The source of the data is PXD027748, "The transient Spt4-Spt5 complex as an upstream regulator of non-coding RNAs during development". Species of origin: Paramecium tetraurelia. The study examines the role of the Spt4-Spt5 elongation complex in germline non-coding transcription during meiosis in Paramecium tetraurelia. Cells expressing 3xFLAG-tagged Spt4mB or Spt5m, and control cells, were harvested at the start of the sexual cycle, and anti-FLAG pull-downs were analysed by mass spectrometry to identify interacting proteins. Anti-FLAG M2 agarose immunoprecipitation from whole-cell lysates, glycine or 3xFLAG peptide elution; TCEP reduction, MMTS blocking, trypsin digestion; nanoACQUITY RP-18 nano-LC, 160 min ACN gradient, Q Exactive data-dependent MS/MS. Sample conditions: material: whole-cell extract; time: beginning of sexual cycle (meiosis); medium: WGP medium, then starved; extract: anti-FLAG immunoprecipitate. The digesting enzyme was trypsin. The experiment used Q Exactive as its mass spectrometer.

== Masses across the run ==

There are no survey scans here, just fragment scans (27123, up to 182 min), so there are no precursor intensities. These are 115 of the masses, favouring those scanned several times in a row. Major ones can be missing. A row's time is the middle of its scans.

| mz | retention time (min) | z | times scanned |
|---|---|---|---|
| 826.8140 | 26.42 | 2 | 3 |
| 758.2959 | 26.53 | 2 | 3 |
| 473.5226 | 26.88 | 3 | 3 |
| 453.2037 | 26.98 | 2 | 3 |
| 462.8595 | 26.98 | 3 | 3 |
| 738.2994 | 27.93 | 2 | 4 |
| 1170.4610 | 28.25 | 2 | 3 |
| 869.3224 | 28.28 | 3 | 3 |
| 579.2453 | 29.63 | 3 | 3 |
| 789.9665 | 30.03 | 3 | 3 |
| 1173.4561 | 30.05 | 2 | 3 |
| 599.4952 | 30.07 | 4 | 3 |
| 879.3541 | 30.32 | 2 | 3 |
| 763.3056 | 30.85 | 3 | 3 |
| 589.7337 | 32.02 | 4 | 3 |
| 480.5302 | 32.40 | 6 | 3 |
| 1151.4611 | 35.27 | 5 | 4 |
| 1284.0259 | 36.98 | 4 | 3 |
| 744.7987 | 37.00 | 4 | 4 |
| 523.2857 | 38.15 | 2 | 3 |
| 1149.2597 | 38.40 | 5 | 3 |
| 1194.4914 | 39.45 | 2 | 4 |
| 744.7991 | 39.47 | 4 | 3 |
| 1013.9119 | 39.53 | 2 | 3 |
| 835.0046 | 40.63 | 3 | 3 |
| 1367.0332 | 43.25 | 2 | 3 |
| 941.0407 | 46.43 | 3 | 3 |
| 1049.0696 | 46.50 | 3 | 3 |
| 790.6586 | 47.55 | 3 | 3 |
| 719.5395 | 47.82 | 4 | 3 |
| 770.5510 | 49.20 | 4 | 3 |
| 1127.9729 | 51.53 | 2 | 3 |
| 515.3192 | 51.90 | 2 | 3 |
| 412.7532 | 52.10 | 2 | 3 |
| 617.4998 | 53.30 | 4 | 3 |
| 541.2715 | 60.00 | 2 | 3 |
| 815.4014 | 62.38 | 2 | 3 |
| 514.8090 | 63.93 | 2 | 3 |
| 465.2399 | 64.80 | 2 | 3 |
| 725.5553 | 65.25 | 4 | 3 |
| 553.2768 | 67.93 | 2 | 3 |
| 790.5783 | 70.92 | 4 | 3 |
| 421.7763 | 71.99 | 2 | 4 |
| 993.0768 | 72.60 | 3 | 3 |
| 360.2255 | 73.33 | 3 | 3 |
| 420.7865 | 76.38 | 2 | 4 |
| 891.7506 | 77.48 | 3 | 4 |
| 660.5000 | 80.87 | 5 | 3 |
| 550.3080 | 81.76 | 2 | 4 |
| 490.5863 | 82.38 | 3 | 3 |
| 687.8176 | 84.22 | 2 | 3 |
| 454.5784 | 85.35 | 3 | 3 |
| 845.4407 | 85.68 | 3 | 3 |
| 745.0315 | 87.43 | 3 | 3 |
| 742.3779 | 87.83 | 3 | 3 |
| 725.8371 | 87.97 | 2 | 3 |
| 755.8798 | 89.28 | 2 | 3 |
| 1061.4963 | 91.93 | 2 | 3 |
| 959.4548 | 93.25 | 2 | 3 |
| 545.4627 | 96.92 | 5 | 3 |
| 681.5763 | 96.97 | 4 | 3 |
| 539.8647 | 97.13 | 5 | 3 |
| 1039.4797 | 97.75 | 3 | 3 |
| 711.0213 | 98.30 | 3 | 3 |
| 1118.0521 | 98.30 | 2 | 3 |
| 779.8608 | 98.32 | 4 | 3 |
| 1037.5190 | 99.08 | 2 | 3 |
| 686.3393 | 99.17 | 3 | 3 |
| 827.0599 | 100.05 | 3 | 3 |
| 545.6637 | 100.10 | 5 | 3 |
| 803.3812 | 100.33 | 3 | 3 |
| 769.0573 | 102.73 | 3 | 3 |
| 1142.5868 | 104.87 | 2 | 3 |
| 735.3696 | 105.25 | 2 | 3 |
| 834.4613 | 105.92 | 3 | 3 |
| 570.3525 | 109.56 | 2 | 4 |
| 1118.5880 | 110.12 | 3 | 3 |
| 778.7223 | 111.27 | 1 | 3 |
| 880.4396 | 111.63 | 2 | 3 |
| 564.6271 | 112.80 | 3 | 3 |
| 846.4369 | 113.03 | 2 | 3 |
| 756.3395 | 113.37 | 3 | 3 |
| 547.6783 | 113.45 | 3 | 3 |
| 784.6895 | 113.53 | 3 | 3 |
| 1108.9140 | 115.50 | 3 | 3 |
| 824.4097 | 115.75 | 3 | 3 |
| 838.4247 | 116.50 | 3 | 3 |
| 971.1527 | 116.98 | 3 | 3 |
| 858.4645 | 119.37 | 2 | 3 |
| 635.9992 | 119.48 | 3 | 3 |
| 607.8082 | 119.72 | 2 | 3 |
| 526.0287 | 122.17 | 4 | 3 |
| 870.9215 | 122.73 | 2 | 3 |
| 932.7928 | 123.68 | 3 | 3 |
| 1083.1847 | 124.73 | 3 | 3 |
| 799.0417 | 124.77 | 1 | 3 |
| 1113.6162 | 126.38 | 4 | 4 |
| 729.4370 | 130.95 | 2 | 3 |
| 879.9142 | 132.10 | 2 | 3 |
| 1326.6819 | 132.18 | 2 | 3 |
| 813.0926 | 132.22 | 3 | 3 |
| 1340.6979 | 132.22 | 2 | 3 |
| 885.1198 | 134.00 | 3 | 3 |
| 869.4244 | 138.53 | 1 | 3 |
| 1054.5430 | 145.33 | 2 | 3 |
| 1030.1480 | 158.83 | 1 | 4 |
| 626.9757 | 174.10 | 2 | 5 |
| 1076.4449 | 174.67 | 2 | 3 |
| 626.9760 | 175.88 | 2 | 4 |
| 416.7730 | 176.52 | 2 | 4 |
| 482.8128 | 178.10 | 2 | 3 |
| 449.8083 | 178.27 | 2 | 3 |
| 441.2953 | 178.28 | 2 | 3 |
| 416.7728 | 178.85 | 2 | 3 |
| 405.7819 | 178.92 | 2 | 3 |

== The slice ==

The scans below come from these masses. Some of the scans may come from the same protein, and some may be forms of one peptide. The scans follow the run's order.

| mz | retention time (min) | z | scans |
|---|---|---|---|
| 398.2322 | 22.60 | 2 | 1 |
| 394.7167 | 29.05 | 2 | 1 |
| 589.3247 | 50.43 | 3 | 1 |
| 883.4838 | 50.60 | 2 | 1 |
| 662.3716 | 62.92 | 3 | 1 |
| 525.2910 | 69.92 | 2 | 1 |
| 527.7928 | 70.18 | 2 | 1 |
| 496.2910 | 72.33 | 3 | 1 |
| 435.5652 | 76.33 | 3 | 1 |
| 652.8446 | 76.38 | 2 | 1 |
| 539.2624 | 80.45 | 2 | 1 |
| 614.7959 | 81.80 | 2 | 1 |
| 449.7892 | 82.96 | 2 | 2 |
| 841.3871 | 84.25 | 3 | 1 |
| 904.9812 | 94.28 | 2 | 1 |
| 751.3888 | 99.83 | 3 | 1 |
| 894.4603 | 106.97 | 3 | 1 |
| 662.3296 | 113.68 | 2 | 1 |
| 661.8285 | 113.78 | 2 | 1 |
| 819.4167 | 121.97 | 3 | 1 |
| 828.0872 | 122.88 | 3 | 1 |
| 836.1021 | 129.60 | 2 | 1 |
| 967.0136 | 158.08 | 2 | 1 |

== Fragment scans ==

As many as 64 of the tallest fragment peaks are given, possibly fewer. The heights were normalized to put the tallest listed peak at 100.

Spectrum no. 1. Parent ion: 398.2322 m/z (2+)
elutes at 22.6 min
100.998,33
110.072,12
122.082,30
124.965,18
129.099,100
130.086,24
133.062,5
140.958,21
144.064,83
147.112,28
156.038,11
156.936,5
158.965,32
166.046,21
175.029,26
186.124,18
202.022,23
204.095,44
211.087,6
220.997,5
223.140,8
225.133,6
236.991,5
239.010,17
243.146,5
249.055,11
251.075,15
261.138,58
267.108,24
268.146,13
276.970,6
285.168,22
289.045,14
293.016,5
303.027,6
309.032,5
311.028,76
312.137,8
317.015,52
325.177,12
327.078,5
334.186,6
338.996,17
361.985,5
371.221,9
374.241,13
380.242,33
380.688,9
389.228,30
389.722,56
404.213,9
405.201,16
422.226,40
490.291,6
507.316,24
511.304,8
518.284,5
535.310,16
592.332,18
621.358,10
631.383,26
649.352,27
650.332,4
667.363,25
Fragment ions:
110.072,imm H
130.086,y1-NH3
147.112,y1
186.124,y2-H2O
243.146,y3-H2O
285.168,b2
325.177,b6(2+)
374.241,y4
389.228,precursor-H2O(2+)
389.722,precursor-NH3(2+)
404.213,b3-H2O
405.201,b3-NH3
422.226,b3
507.316,a4
511.304,y5
518.284,b4-NH3
535.310,b4
592.332,b5
621.358,a6
649.352,b6
Peptide candidates:
* QRHIGGK (prob. 98%)

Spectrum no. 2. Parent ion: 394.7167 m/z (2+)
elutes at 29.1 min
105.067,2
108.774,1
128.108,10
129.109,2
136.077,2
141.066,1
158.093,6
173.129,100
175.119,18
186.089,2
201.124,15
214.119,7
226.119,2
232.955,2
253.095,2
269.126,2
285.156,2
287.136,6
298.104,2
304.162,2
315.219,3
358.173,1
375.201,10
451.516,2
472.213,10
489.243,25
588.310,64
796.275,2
Fragment ions:
158.093,y1-NH3
173.129,a2
175.119,y1
186.089,int(NA)
201.124,b2
214.119,int(VN)
285.156,int(VNA)
287.136,y2-NH3
304.162,y2
358.173,y3-NH3
375.201,y3
472.213,y4-NH3
489.243,y4
588.310,y5
Peptide candidates:
* SIVNAER (prob. 99%)

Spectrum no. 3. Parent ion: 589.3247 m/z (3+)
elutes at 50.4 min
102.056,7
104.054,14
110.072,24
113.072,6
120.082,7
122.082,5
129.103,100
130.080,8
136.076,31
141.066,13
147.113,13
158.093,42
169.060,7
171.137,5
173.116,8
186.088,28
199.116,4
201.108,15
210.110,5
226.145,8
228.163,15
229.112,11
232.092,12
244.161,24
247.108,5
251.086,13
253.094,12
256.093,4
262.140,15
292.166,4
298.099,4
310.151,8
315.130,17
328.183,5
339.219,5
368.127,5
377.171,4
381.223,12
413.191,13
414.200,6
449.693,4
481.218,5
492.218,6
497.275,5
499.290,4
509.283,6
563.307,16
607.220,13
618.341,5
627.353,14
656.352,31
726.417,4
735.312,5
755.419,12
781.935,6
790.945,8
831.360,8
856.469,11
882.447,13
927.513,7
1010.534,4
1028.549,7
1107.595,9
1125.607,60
Fragment ions:
102.056,imm E
110.072,imm H
120.082,imm F
129.103,y1-H2O
147.113,y1
158.093,a2
169.060,b2-NH3
186.088,b2
315.130,b3
381.223,y3
413.191,int(FQH)
414.200,b4
497.275,b10-H2O(2+)
509.283,y4
563.307,y10(2+)
618.341,y11-H2O(2+)
627.353,y11(2+)
656.352,y5
726.417,y13(2+)
755.419,y6
781.935,y14-H2O(2+)
790.945,y14(2+)
856.469,y7
927.513,y8
1010.534,y9-H2O
1028.549,y9
1107.595,y10-H2O
1125.607,y10
Peptide candidates:
* NAEVVKPTATVFQHPK (prob. 99%)

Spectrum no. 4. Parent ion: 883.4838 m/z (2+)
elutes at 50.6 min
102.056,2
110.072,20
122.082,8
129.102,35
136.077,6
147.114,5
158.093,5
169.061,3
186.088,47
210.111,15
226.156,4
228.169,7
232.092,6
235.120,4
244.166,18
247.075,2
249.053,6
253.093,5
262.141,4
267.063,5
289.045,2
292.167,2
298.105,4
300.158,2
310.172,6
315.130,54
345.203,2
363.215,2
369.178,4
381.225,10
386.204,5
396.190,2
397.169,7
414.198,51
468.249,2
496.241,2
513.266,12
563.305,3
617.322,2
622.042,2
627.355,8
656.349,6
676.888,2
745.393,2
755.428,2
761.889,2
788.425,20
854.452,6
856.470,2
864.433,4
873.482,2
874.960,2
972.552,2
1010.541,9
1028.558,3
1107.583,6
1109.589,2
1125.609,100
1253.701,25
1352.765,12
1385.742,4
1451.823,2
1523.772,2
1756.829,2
Same neutral mass as scan 3, at another charge and at about the same time. The peaks in common include that scan's y3, y5, y6, y7, y9, y10, y10(2+) and y11(2+).
Fragment ions:
102.056,imm E
110.072,imm H
129.102,y1-H2O
147.114,y1
158.093,a2
169.061,b2-NH3
186.088,b2
226.156,y2-H2O
228.169,int(VK)
235.120,int(HP)
244.166,y2
298.105,b3-NH3
300.158,int(AEV)
315.130,b3
363.215,y3-H2O
381.225,y3
386.204,a4
396.190,b4-H2O
397.169,b4-NH3
414.198,b4
496.241,b5-NH3
513.266,b5
563.305,y10(2+)
627.355,y11(2+)
656.349,y5
676.888,y12(2+)
755.428,y6
856.470,y7
874.960,precursor-NH3(2+)
1010.541,y9-H2O
1028.558,y9
1107.583,y10-H2O
1125.609,y10
1253.701,y11
1352.765,y12
1385.742,b13
1451.823,y13
Peptide candidates:
* NAEVVKPTATVFQHPK (prob. 99%)

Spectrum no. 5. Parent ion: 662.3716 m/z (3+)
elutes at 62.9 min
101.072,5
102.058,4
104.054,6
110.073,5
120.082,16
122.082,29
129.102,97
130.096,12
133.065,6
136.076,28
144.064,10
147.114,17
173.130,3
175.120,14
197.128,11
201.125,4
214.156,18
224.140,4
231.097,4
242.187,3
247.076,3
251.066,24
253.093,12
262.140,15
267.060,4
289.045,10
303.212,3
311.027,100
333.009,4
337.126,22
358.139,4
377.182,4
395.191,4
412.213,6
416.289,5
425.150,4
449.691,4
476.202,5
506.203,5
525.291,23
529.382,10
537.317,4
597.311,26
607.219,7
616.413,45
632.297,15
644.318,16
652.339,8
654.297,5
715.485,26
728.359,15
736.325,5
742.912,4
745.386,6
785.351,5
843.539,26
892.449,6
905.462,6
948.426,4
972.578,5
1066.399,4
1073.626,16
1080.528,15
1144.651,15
Fragment ions:
101.072,imm Q
175.120,y1
242.187,b2
303.212,y2
412.213,b7-H2O(2+)
529.382,y4
537.317,y9(2+)
616.413,y5
715.485,y6
728.359,b6
843.539,y7
972.578,y8
1073.626,y9
1144.651,y10
Peptide candidates:
* LKENDQLATEQVSLIKR (prob. 99%)

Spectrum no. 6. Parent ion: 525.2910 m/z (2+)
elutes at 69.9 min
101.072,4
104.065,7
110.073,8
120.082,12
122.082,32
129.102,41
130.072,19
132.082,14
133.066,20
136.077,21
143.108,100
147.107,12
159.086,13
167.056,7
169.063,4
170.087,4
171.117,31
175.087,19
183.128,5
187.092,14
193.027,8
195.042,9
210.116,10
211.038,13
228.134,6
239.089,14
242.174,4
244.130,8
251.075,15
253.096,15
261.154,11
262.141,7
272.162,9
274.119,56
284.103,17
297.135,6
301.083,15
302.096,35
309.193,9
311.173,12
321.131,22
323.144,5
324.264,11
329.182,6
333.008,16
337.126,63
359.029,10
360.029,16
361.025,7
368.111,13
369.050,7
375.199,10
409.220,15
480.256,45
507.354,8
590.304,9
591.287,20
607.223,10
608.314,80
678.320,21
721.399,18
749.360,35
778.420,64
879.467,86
Fragment ions:
101.072,imm Q
120.082,imm F
272.162,b3
311.173,b4-H2O
329.182,b4
409.220,y3
480.256,y4
590.304,y5-H2O
591.287,y5-NH3
608.314,y5
721.399,y6
778.420,y7
879.467,y8
Peptide candidates:
* GITGIQAFSR (prob. 99%)

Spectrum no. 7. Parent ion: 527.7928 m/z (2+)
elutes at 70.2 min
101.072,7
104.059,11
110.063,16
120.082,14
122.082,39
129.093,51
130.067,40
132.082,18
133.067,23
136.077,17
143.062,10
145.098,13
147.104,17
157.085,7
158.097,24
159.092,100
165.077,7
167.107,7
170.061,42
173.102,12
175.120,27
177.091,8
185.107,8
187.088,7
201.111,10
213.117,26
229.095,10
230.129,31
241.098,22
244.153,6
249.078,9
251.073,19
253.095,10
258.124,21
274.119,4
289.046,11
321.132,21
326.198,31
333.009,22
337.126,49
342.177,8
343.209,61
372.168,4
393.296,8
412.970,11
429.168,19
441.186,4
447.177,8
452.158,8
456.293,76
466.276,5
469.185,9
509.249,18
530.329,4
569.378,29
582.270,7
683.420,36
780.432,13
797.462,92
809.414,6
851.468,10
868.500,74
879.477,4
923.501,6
Fragment ions:
159.092,imm W
175.120,y1
229.095,int(NN)
230.129,a2
258.124,b2
342.177,int(NNI)
343.209,y3
372.168,b3
456.293,y4
469.185,b4-NH3
569.378,y5
582.270,b5-NH3
683.420,y6
780.432,y7-NH3
797.462,y7
851.468,y8-NH3
868.500,y8
Peptide candidates:
* WANNILPAR (prob. 99%)

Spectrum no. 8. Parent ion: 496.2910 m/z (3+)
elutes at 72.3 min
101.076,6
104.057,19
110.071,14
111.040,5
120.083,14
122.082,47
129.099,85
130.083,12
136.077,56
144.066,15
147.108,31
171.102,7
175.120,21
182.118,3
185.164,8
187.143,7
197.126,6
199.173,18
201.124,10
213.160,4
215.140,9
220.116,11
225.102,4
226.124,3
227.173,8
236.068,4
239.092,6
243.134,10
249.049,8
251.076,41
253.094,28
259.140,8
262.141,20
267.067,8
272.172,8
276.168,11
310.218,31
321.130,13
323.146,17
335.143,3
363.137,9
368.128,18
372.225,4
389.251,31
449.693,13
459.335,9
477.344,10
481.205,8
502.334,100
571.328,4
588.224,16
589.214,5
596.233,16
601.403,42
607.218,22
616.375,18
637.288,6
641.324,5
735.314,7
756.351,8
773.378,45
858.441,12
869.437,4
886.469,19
Fragment ions:
175.120,y1
259.140,y2-NH3
276.168,y2
372.225,y3-NH3
389.251,y3
502.334,y4
601.403,y5
641.324,b6-H2O
756.351,b7-NH3
773.378,b7
869.437,b8-NH3
886.469,b8
Peptide candidates:
* KQLDSSNLVILTR (prob. 99%)

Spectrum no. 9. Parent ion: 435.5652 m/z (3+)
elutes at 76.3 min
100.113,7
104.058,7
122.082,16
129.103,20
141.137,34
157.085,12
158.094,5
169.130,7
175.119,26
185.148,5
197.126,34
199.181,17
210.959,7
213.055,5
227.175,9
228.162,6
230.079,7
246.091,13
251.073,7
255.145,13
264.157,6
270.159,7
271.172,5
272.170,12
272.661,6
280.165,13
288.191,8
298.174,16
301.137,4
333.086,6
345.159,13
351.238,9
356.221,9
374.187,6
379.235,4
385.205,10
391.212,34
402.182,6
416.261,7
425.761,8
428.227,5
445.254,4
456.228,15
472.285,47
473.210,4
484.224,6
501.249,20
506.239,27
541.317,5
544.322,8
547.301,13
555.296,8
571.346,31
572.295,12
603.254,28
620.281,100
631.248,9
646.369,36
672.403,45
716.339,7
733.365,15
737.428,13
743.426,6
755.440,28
Fragment ions:
158.094,y1-NH3
175.119,y1
333.086,int(NDC)
345.159,int(MNV)
374.187,y3-NH3
391.212,y3
456.228,b4-NH3
506.239,y4
555.296,b5-NH3
603.254,y5-NH3
620.281,y5
716.339,y6-NH3
733.365,y6
Peptide candidates:
* VKMNVLNDCLR (prob. 99%)

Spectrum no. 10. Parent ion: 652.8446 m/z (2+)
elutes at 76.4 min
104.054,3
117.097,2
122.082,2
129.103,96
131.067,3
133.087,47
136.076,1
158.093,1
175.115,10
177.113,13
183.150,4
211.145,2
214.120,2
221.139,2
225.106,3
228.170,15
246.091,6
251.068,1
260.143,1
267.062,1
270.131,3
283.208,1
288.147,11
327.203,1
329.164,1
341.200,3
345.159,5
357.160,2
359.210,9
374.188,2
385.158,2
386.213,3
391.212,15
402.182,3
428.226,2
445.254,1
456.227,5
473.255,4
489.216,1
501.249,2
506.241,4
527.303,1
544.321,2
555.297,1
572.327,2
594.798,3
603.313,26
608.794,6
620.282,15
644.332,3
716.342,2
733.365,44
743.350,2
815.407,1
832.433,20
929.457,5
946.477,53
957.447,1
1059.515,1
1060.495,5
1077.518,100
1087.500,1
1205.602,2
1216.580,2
The same neutral mass as scan 9, at another charge and at about the same time. Shared peaks include scan 9's y3, y4, y5 and y6.
Fragment ions:
104.054,imm M
158.093,y1-NH3
211.145,b2-NH3
214.120,int(NV)
228.170,b2
246.091,int(MN)
260.143,int(KM)
327.203,int(NVL)
341.200,b3-H2O
345.159,int(MNV)
359.210,b3
374.188,y3-NH3
391.212,y3
456.227,b4-NH3
473.255,b4
489.216,y4-NH3
506.241,y4
555.297,b5-NH3
572.327,b5
594.798,y10-NH3(2+)
603.313,y10(2+)
620.282,y5
644.332,precursor-NH3(2+)
716.342,y6-NH3
733.365,y6
815.407,y7-NH3
832.433,y7
929.457,y8-NH3
946.477,y8
1059.515,y9-H2O
1060.495,y9-NH3
1077.518,y9
1205.602,y10
Peptide candidates:
* VKMNVLNDCLR (prob. 99%)

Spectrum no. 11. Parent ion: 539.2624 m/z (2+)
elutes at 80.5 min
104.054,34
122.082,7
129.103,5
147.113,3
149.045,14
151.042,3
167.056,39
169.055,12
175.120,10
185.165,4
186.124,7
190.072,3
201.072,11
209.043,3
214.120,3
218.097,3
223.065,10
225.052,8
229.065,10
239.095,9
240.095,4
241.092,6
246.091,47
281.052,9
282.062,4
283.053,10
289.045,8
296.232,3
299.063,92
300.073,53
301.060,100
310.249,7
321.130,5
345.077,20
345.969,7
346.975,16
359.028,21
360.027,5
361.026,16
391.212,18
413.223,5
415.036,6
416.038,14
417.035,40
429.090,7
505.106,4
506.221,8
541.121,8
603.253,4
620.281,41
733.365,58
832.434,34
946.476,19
Compared with scan 9, the neutral mass is about 227.16 Da lighter. Recurring here: that scan's y1, y3, y5 and y6.
Fragment ions:
104.054,imm M
175.120,y1
218.097,a2
229.065,b2-NH3
246.091,b2
391.212,y3
603.253,y5-NH3
620.281,y5
733.365,y6
832.434,y7
946.476,y8
Peptide candidates:
* MNVLNDCLR (prob. 99%)

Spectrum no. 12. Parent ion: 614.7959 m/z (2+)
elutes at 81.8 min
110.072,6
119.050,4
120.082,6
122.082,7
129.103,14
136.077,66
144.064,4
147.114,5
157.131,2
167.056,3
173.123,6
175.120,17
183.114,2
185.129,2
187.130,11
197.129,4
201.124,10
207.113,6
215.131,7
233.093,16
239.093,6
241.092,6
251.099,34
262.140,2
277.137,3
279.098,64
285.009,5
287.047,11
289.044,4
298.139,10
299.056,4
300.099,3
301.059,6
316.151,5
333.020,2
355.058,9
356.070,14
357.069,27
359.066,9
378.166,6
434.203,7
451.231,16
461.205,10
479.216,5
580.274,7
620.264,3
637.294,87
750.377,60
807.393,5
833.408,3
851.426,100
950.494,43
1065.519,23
Fragment ions:
120.082,imm F
136.077,imm Y
175.120,y1
183.114,int(VT-H2O)
201.124,int(VT)
251.099,a2
279.098,b2
298.139,int(DVT-H2O)
316.151,int(DVT)
378.166,b3
434.203,y3-NH3
451.231,y3
461.205,b4-H2O
479.216,b4
580.274,y4
620.264,y5-NH3
637.294,y5
750.377,y6
833.408,y7-H2O
851.426,y7
950.494,y8
1065.519,y9
Peptide candidates:
* YDVTLGEFER (prob. 99%)

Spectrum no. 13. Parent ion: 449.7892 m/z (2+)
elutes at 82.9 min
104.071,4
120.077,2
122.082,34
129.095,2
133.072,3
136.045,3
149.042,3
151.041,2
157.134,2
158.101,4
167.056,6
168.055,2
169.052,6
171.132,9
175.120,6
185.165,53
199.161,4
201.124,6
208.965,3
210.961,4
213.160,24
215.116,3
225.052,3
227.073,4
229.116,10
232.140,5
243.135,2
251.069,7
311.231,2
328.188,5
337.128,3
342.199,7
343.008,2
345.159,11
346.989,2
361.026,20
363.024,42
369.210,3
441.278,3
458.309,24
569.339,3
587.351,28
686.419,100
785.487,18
Fragment ions:
175.120,y1
185.165,a2
213.160,b2
215.116,y2-NH3
232.140,y2
243.135,int(EL)
328.188,int(VVE)
458.309,y4
569.339,y5-H2O
587.351,y5
686.419,y6
785.487,y7
Peptide candidates:
* IVVELLGR (prob. 99%)

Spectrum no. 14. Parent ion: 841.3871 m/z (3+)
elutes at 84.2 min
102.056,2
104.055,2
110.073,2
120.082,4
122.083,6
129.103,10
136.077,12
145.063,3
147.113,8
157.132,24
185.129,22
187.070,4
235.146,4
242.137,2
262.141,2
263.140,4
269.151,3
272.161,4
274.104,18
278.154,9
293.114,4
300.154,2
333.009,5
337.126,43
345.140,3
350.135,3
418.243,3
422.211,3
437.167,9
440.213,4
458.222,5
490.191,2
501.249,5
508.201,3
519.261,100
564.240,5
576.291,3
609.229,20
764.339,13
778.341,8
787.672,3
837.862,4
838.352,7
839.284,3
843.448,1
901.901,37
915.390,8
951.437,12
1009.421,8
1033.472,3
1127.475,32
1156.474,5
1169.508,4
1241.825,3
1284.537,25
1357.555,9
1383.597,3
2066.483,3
Fragment ions:
102.056,imm E
104.055,imm M
110.073,imm H
120.082,imm F
129.103,y1-H2O
136.077,imm Y
147.113,y1
157.132,a2
185.129,b2
187.070,int(GE)
235.146,int(YV-CO)
263.140,int(YV)
272.161,b3
274.104,int(SGE)
278.154,y2
293.114,int(EY)
345.140,int(ASGE)
350.135,int(GEY)
422.211,y4
437.167,int(SGEY)
440.213,b5-H2O
458.222,b5
501.249,y5-H2O
519.261,y5
564.240,y11(2+)
609.229,int(PDHGSD)
764.339,y15(2+)
778.341,y8
837.862,y16(2+)
901.901,y18(2+)
915.390,y9
951.437,y19(2+)
1127.475,y11
1169.508,y23(2+)
1357.555,y13
Peptide candidates:
* LASGEYVGAFGLTEPDHGSDPGSMK (prob. 99%)

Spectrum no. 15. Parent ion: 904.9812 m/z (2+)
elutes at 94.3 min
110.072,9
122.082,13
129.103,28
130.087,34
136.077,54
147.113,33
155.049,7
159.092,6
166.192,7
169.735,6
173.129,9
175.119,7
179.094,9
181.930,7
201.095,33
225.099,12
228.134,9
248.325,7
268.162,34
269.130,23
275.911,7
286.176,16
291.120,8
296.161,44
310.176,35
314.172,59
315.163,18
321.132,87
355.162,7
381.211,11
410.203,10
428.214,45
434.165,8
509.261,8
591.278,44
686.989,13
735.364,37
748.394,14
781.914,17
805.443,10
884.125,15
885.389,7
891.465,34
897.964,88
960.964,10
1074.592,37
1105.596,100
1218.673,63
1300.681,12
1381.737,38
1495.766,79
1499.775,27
Fragment ions:
129.103,y1-H2O
130.087,y1-NH3
136.077,imm Y
147.113,y1
228.134,int(IN)
286.176,a3
296.161,b3-H2O
310.176,y2
314.172,b3
315.163,int(SIN)
355.162,int(PEQ)
381.211,y3
410.203,b4-H2O
428.214,b4
591.278,b5
735.364,y6
748.394,y12(2+)
891.465,y7
1074.592,b9
1105.596,y9
1218.673,y10
1300.681,b11
1381.737,y11
1495.766,y12
1499.775,b13
Peptide candidates:
* (+42.01)-ASINYLTLRPEQAYK (prob. 99%)

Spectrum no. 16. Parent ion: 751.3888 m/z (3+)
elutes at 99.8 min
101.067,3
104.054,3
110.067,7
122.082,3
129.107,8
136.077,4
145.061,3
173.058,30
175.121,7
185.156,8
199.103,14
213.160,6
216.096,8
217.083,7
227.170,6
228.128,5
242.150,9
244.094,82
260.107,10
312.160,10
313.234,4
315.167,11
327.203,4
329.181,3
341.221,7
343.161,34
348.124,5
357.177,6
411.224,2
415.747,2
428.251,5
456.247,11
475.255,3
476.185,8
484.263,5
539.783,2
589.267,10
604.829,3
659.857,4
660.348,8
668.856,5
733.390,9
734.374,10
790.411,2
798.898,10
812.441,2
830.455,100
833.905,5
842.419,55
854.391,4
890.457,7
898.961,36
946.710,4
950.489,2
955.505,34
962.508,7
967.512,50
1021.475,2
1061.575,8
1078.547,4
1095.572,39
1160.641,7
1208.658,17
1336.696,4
Fragment ions:
104.054,imm M
145.061,a2
173.058,b2
175.121,y1
213.160,int(VL)
216.096,a3
217.083,int(SE)
242.150,int(QI)
244.094,b3
260.107,int(MQ)
315.167,a4
341.221,int(GAVL)
343.161,b4
348.124,int(SEM)
428.251,a5
456.247,b5
475.255,y9-H2O(2+)
484.263,y9(2+)
539.783,y10-NH3(2+)
604.829,y11(2+)
659.857,y12-H2O(2+)
660.348,y12-NH3(2+)
668.856,y12(2+)
733.390,y7
734.374,y13(2+)
798.898,y14(2+)
812.441,y8-H2O
830.455,y8
833.905,y15-NH3(2+)
842.419,y15(2+)
890.457,y16-NH3(2+)
898.961,y16(2+)
950.489,y9-NH3
955.505,y17(2+)
967.512,y9
1078.547,y10-NH3
1095.572,y10
1208.658,y11
1336.696,y12
Peptide candidates:
* DGAVLLSEMQIQHPTAAMIAR (prob. 99%)

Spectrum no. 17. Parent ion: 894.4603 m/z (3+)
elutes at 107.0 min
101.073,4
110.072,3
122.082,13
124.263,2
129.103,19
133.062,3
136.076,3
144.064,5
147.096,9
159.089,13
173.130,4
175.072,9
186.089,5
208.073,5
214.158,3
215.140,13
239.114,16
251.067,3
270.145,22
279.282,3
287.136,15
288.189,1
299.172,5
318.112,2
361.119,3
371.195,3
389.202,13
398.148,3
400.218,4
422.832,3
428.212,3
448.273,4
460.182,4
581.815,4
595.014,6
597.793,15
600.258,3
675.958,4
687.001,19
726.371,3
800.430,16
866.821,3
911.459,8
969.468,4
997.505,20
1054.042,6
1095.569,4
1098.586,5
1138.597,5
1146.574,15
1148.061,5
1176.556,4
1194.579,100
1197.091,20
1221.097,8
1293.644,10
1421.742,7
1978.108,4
Fragment ions:
129.103,y1-H2O
175.072,b2
186.089,int(GQ)
215.140,int(IT)
270.145,b3-H2O
287.136,int(TGQ)
299.172,int(GQI)
361.119,int(MDN)
371.195,b4-H2O
389.202,b4
400.218,int(ITGQ)
428.212,b5-H2O
448.273,y4
460.182,int(MDNV)
597.793,y10(2+)
969.468,y8
997.505,y17(2+)
1054.042,y18(2+)
1194.579,y10
1293.644,y11
1421.742,y12
Peptide candidates:
* SSITGQIIMDNVKVPQENMFTTVK selected as M+1 (prob. 90%)

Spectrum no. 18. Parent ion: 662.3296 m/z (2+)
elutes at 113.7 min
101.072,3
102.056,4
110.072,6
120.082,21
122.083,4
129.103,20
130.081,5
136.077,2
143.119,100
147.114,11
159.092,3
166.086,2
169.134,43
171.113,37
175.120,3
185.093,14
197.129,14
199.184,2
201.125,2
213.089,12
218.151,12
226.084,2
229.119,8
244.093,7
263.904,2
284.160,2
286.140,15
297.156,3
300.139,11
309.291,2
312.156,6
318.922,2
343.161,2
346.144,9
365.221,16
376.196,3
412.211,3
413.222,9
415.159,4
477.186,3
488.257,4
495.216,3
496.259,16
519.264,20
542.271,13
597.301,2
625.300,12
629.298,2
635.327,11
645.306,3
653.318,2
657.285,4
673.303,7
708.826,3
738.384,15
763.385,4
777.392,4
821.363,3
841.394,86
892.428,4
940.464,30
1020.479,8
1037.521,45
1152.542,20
Fragment ions:
102.056,imm E
120.082,imm F
129.103,y1-H2O
143.119,a2
147.114,y1
169.134,int(PV-CO)
171.113,b2
185.093,int(DP-CO)
197.129,int(PV)
201.125,y2-NH3
213.089,int(DP)
218.151,y2
229.119,int(ID)
286.140,b3
300.139,int(PVC)
312.156,int(DPV)
346.144,int(CLE)
365.221,y3
413.222,int(PVCL)
477.186,int(CLEM)
496.259,y4
519.264,y9(2+)
625.300,y5
653.318,precursor-NH3(2+)
673.303,int(PVCLEM)
738.384,y6
841.394,y7
940.464,y8
1020.479,y9-NH3
1037.521,y9
1152.542,y10
Peptide candidates:
* GIDPVCLEMFAK selected as M+1 (prob. 99%)

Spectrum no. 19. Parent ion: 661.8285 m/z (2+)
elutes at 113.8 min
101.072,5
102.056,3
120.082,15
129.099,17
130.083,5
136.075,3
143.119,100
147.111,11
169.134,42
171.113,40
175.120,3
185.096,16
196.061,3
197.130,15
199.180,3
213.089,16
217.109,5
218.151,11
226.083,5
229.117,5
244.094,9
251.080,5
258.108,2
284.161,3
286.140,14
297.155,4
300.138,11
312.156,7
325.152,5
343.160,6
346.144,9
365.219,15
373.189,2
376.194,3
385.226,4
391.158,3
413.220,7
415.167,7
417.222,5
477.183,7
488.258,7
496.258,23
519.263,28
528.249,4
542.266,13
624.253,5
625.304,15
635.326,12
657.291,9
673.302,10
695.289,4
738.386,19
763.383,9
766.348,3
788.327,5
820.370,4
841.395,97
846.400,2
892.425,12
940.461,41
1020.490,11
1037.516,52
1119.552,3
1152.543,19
Fragment ions:
102.056,imm E
120.082,imm F
143.119,a2
147.111,y1
169.134,int(PV-CO)
171.113,b2
197.130,int(PV)
213.089,int(DP)
218.151,y2
229.117,int(ID)
286.140,b3
300.138,int(PVC)
312.156,int(DPV)
346.144,int(CLE)
365.219,y3
413.220,int(PVCL)
415.167,int(DPVC)
477.183,int(CLEM)
496.258,y4
519.263,y9(2+)
542.266,int(PVCLE)
625.304,y5
673.302,int(PVCLEM)
738.386,y6
841.395,y7
940.461,y8
1020.490,y9-NH3
1037.516,y9
1152.543,y10
Peptide candidates:
* GIDPVCLEMFAK (prob. 99%)

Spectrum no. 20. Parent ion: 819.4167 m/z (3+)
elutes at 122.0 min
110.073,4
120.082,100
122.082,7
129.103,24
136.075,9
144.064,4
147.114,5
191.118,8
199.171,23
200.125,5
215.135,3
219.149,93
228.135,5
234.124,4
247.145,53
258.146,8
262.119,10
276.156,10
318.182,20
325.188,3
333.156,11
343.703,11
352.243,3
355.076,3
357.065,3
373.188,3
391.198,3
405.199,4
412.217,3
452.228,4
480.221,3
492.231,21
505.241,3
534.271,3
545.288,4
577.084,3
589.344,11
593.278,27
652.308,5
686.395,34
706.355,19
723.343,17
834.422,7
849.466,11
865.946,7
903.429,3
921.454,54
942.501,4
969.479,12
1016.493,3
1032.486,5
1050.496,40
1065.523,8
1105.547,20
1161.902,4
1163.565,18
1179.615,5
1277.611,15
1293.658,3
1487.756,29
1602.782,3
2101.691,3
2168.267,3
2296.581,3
Fragment ions:
120.082,imm F
129.103,y1-H2O
147.114,y1
219.149,a2
228.135,int(LN)
234.124,int(FN-CO)
247.145,b2
258.146,y2-H2O
262.119,int(FN)
276.156,y2
318.182,b3
325.188,int(PLN)
333.156,int(AFN)
391.198,int(FKD)
405.199,y3
452.228,y8-H2O(2+)
480.221,int(AFNF)
492.231,y4
505.241,int(NFKD)
593.278,y5
706.355,y6
834.422,y7
865.946,y15(2+)
903.429,y8-H2O
921.454,y8
969.479,b8
1032.486,y9-H2O
1050.496,y9
1105.547,y19(2+)
1163.565,y10
1179.615,b10
1277.611,y11
1293.658,b11
1487.756,y13
1602.782,y14
Peptide candidates:
* FVAFNFKDPLNLESQLTSEEK (prob. 99%)

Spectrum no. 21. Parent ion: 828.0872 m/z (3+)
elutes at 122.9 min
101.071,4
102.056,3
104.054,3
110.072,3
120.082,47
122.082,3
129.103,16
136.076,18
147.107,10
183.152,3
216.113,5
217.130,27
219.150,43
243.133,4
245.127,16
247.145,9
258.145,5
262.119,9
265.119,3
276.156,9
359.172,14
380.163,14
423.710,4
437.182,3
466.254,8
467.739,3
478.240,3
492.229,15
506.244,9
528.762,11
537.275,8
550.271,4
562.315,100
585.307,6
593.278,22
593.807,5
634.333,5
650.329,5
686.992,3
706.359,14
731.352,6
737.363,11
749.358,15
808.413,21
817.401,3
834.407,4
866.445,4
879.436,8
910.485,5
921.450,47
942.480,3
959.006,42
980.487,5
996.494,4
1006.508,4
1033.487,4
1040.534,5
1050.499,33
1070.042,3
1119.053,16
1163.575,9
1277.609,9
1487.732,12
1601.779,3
Fragment ions:
101.071,imm Q
102.056,imm E
120.082,imm F
129.103,y1-H2O
219.150,a2
247.145,b2
258.145,y2-H2O
276.156,y2
359.172,int(PFN)
492.229,y4
593.278,y5
634.333,int(PFNFK)
706.359,y6
749.358,int(PFNFKD)
817.401,y7-NH3
834.407,y7
921.450,y8
996.494,y17(2+)
1033.487,y9-NH3
1050.499,y9
1070.042,y18(2+)
1163.575,y10
1277.609,y11
1487.732,y13
Peptide candidates:
* FVPFNFKDPLNLESQLTSEEK (prob. 99%)

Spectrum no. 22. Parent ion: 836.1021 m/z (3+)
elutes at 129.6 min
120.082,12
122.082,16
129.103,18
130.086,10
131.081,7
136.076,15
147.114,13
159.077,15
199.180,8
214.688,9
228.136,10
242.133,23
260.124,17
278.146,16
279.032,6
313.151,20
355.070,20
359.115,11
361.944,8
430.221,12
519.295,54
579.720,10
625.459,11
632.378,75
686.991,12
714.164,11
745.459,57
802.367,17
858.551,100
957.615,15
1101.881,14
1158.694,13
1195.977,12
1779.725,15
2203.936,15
Fragment ions:
129.103,y1-H2O
130.086,y1-NH3
131.081,a2
147.114,y1
159.077,b2
260.124,b3
313.151,b4-H2O
519.295,y5
632.378,y6
745.459,y7
802.367,b8
858.551,y8
957.615,y9
1158.694,y11
Peptide candidates:
* SATAQDDIIGDGTTSNVLLIGALMK selected as M+2 (prob. 90%)

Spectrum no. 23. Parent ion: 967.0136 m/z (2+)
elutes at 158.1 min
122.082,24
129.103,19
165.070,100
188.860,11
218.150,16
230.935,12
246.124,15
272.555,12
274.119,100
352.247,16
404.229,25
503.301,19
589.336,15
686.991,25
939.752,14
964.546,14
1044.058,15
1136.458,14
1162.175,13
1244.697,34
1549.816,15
Fragment ions:
129.103,y1-H2O
218.150,y2
246.124,a2
274.119,b2
404.229,y3
503.301,y4
1244.697,y11
Peptide candidates:
* SWITNSPIADVFVVWAK (prob. 90%)

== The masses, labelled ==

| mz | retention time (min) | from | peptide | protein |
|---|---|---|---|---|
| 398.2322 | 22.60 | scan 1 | QRHIGGK | Chromosome undetermined scaffold_119, whole genome shotgun sequence (A0BNY3) |
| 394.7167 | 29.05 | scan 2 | SIVNAER | Chromosome undetermined scaffold_119, whole genome shotgun sequence (A0BNY3) |
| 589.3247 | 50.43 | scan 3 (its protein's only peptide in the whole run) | NAEVVKPTATVFQHPK | 60S ribosomal protein L21 (A0C6X8) (rests on one peptide) |
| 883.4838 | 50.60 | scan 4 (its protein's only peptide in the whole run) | NAEVVKPTATVFQHPK | 60S ribosomal protein L21 (A0C6X8) (rests on one peptide) |
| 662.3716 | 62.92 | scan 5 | LKENDQLATEQVSLIKR | glutaryl-CoA dehydrogenase (ETF) (A0E4G1) |
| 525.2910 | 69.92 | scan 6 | GITGIQAFSR | glutaryl-CoA dehydrogenase (ETF) (A0E4G1) |
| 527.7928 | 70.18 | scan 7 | WANNILPAR | Chromosome undetermined scaffold_119, whole genome shotgun sequence (A0BNY3) |
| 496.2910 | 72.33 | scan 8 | KQLDSSNLVILTR | PCI domain-containing protein (A0CQ28) |
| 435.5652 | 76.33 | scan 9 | VKMNVLNDCLR | Chromosome undetermined scaffold_119, whole genome shotgun sequence (A0BNY3) |
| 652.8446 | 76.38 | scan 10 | VKMNVLNDCLR | Chromosome undetermined scaffold_119, whole genome shotgun sequence (A0BNY3) |
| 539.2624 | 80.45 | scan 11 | MNVLNDCLR | Chromosome undetermined scaffold_119, whole genome shotgun sequence (A0BNY3) |
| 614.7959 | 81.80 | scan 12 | YDVTLGEFER | Chromosome undetermined scaffold_119, whole genome shotgun sequence (A0BNY3) |
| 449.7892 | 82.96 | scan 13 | IVVELLGR | Chromosome undetermined scaffold_119, whole genome shotgun sequence (A0BNY3) |
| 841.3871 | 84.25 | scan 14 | LASGEYVGAFGLTEPDHGSDPGSMK | a variant or close relative of glutaryl-CoA dehydrogenase (ETF) (A0E4G1) |
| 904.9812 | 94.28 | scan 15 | (+42.01)-ASINYLTLRPEQAYK | PCI domain-containing protein (A0CQ28) |
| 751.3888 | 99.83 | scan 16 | DGAVLLSEMQIQHPTAAMIAR | T-complex protein 1 subunit zeta (A0CK26) |
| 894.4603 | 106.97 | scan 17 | SSITGQIIMDNVKVPQENMFTTVK selected as M+1 | glutaryl-CoA dehydrogenase (ETF) (A0E4G1) |
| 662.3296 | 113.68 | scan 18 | GIDPVCLEMFAK selected as M+1 | T-complex protein 1 subunit zeta (A0CK26) |
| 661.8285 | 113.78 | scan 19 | GIDPVCLEMFAK | T-complex protein 1 subunit zeta (A0CK26) |
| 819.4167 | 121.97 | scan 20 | FVAFNFKDPLNLESQLTSEEK | glutaryl-CoA dehydrogenase (ETF) (A0E4G1) |
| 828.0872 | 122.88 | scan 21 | FVPFNFKDPLNLESQLTSEEK | a variant or close relative of glutaryl-CoA dehydrogenase (ETF) (A0E4G1) |
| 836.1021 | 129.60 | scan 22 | SATAQDDIIGDGTTSNVLLIGALMK selected as M+2 | T-complex protein 1 subunit zeta (A0CK26) |
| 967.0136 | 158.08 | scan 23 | SWITNSPIADVFVVWAK | glutaryl-CoA dehydrogenase (ETF) (A0E4G1) |

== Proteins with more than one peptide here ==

- Scans 1, 2, 7, 9, 10, 11, 12 and 13: 7 peptides of Chromosome undetermined scaffold_119, whole genome shotgun sequence (GSPATT00012074001, A0BNY3). These scans cover residues 2-19, 61-68, 79-97 and 118-124 of its 130 residues.
- Scans 5, 6, 14, 17, 20, 21 and 23: 7 peptides of glutaryl-CoA dehydrogenase (ETF) (GSPATT00023352001, A0E4G1) or of its close relatives.
- Scans 8 and 15: 2 peptides of PCI domain-containing protein (GSPATT00009243001, A0CQ28). These scans cover residues 2-16 and 547-559 of its 930 residues.
- Scans 16, 18, 19 and 22: 3 peptides of T-complex protein 1 subunit zeta (GSPATT00000855001, A0CK26). These scans cover residues 59-104 and 295-306 of its 532 residues.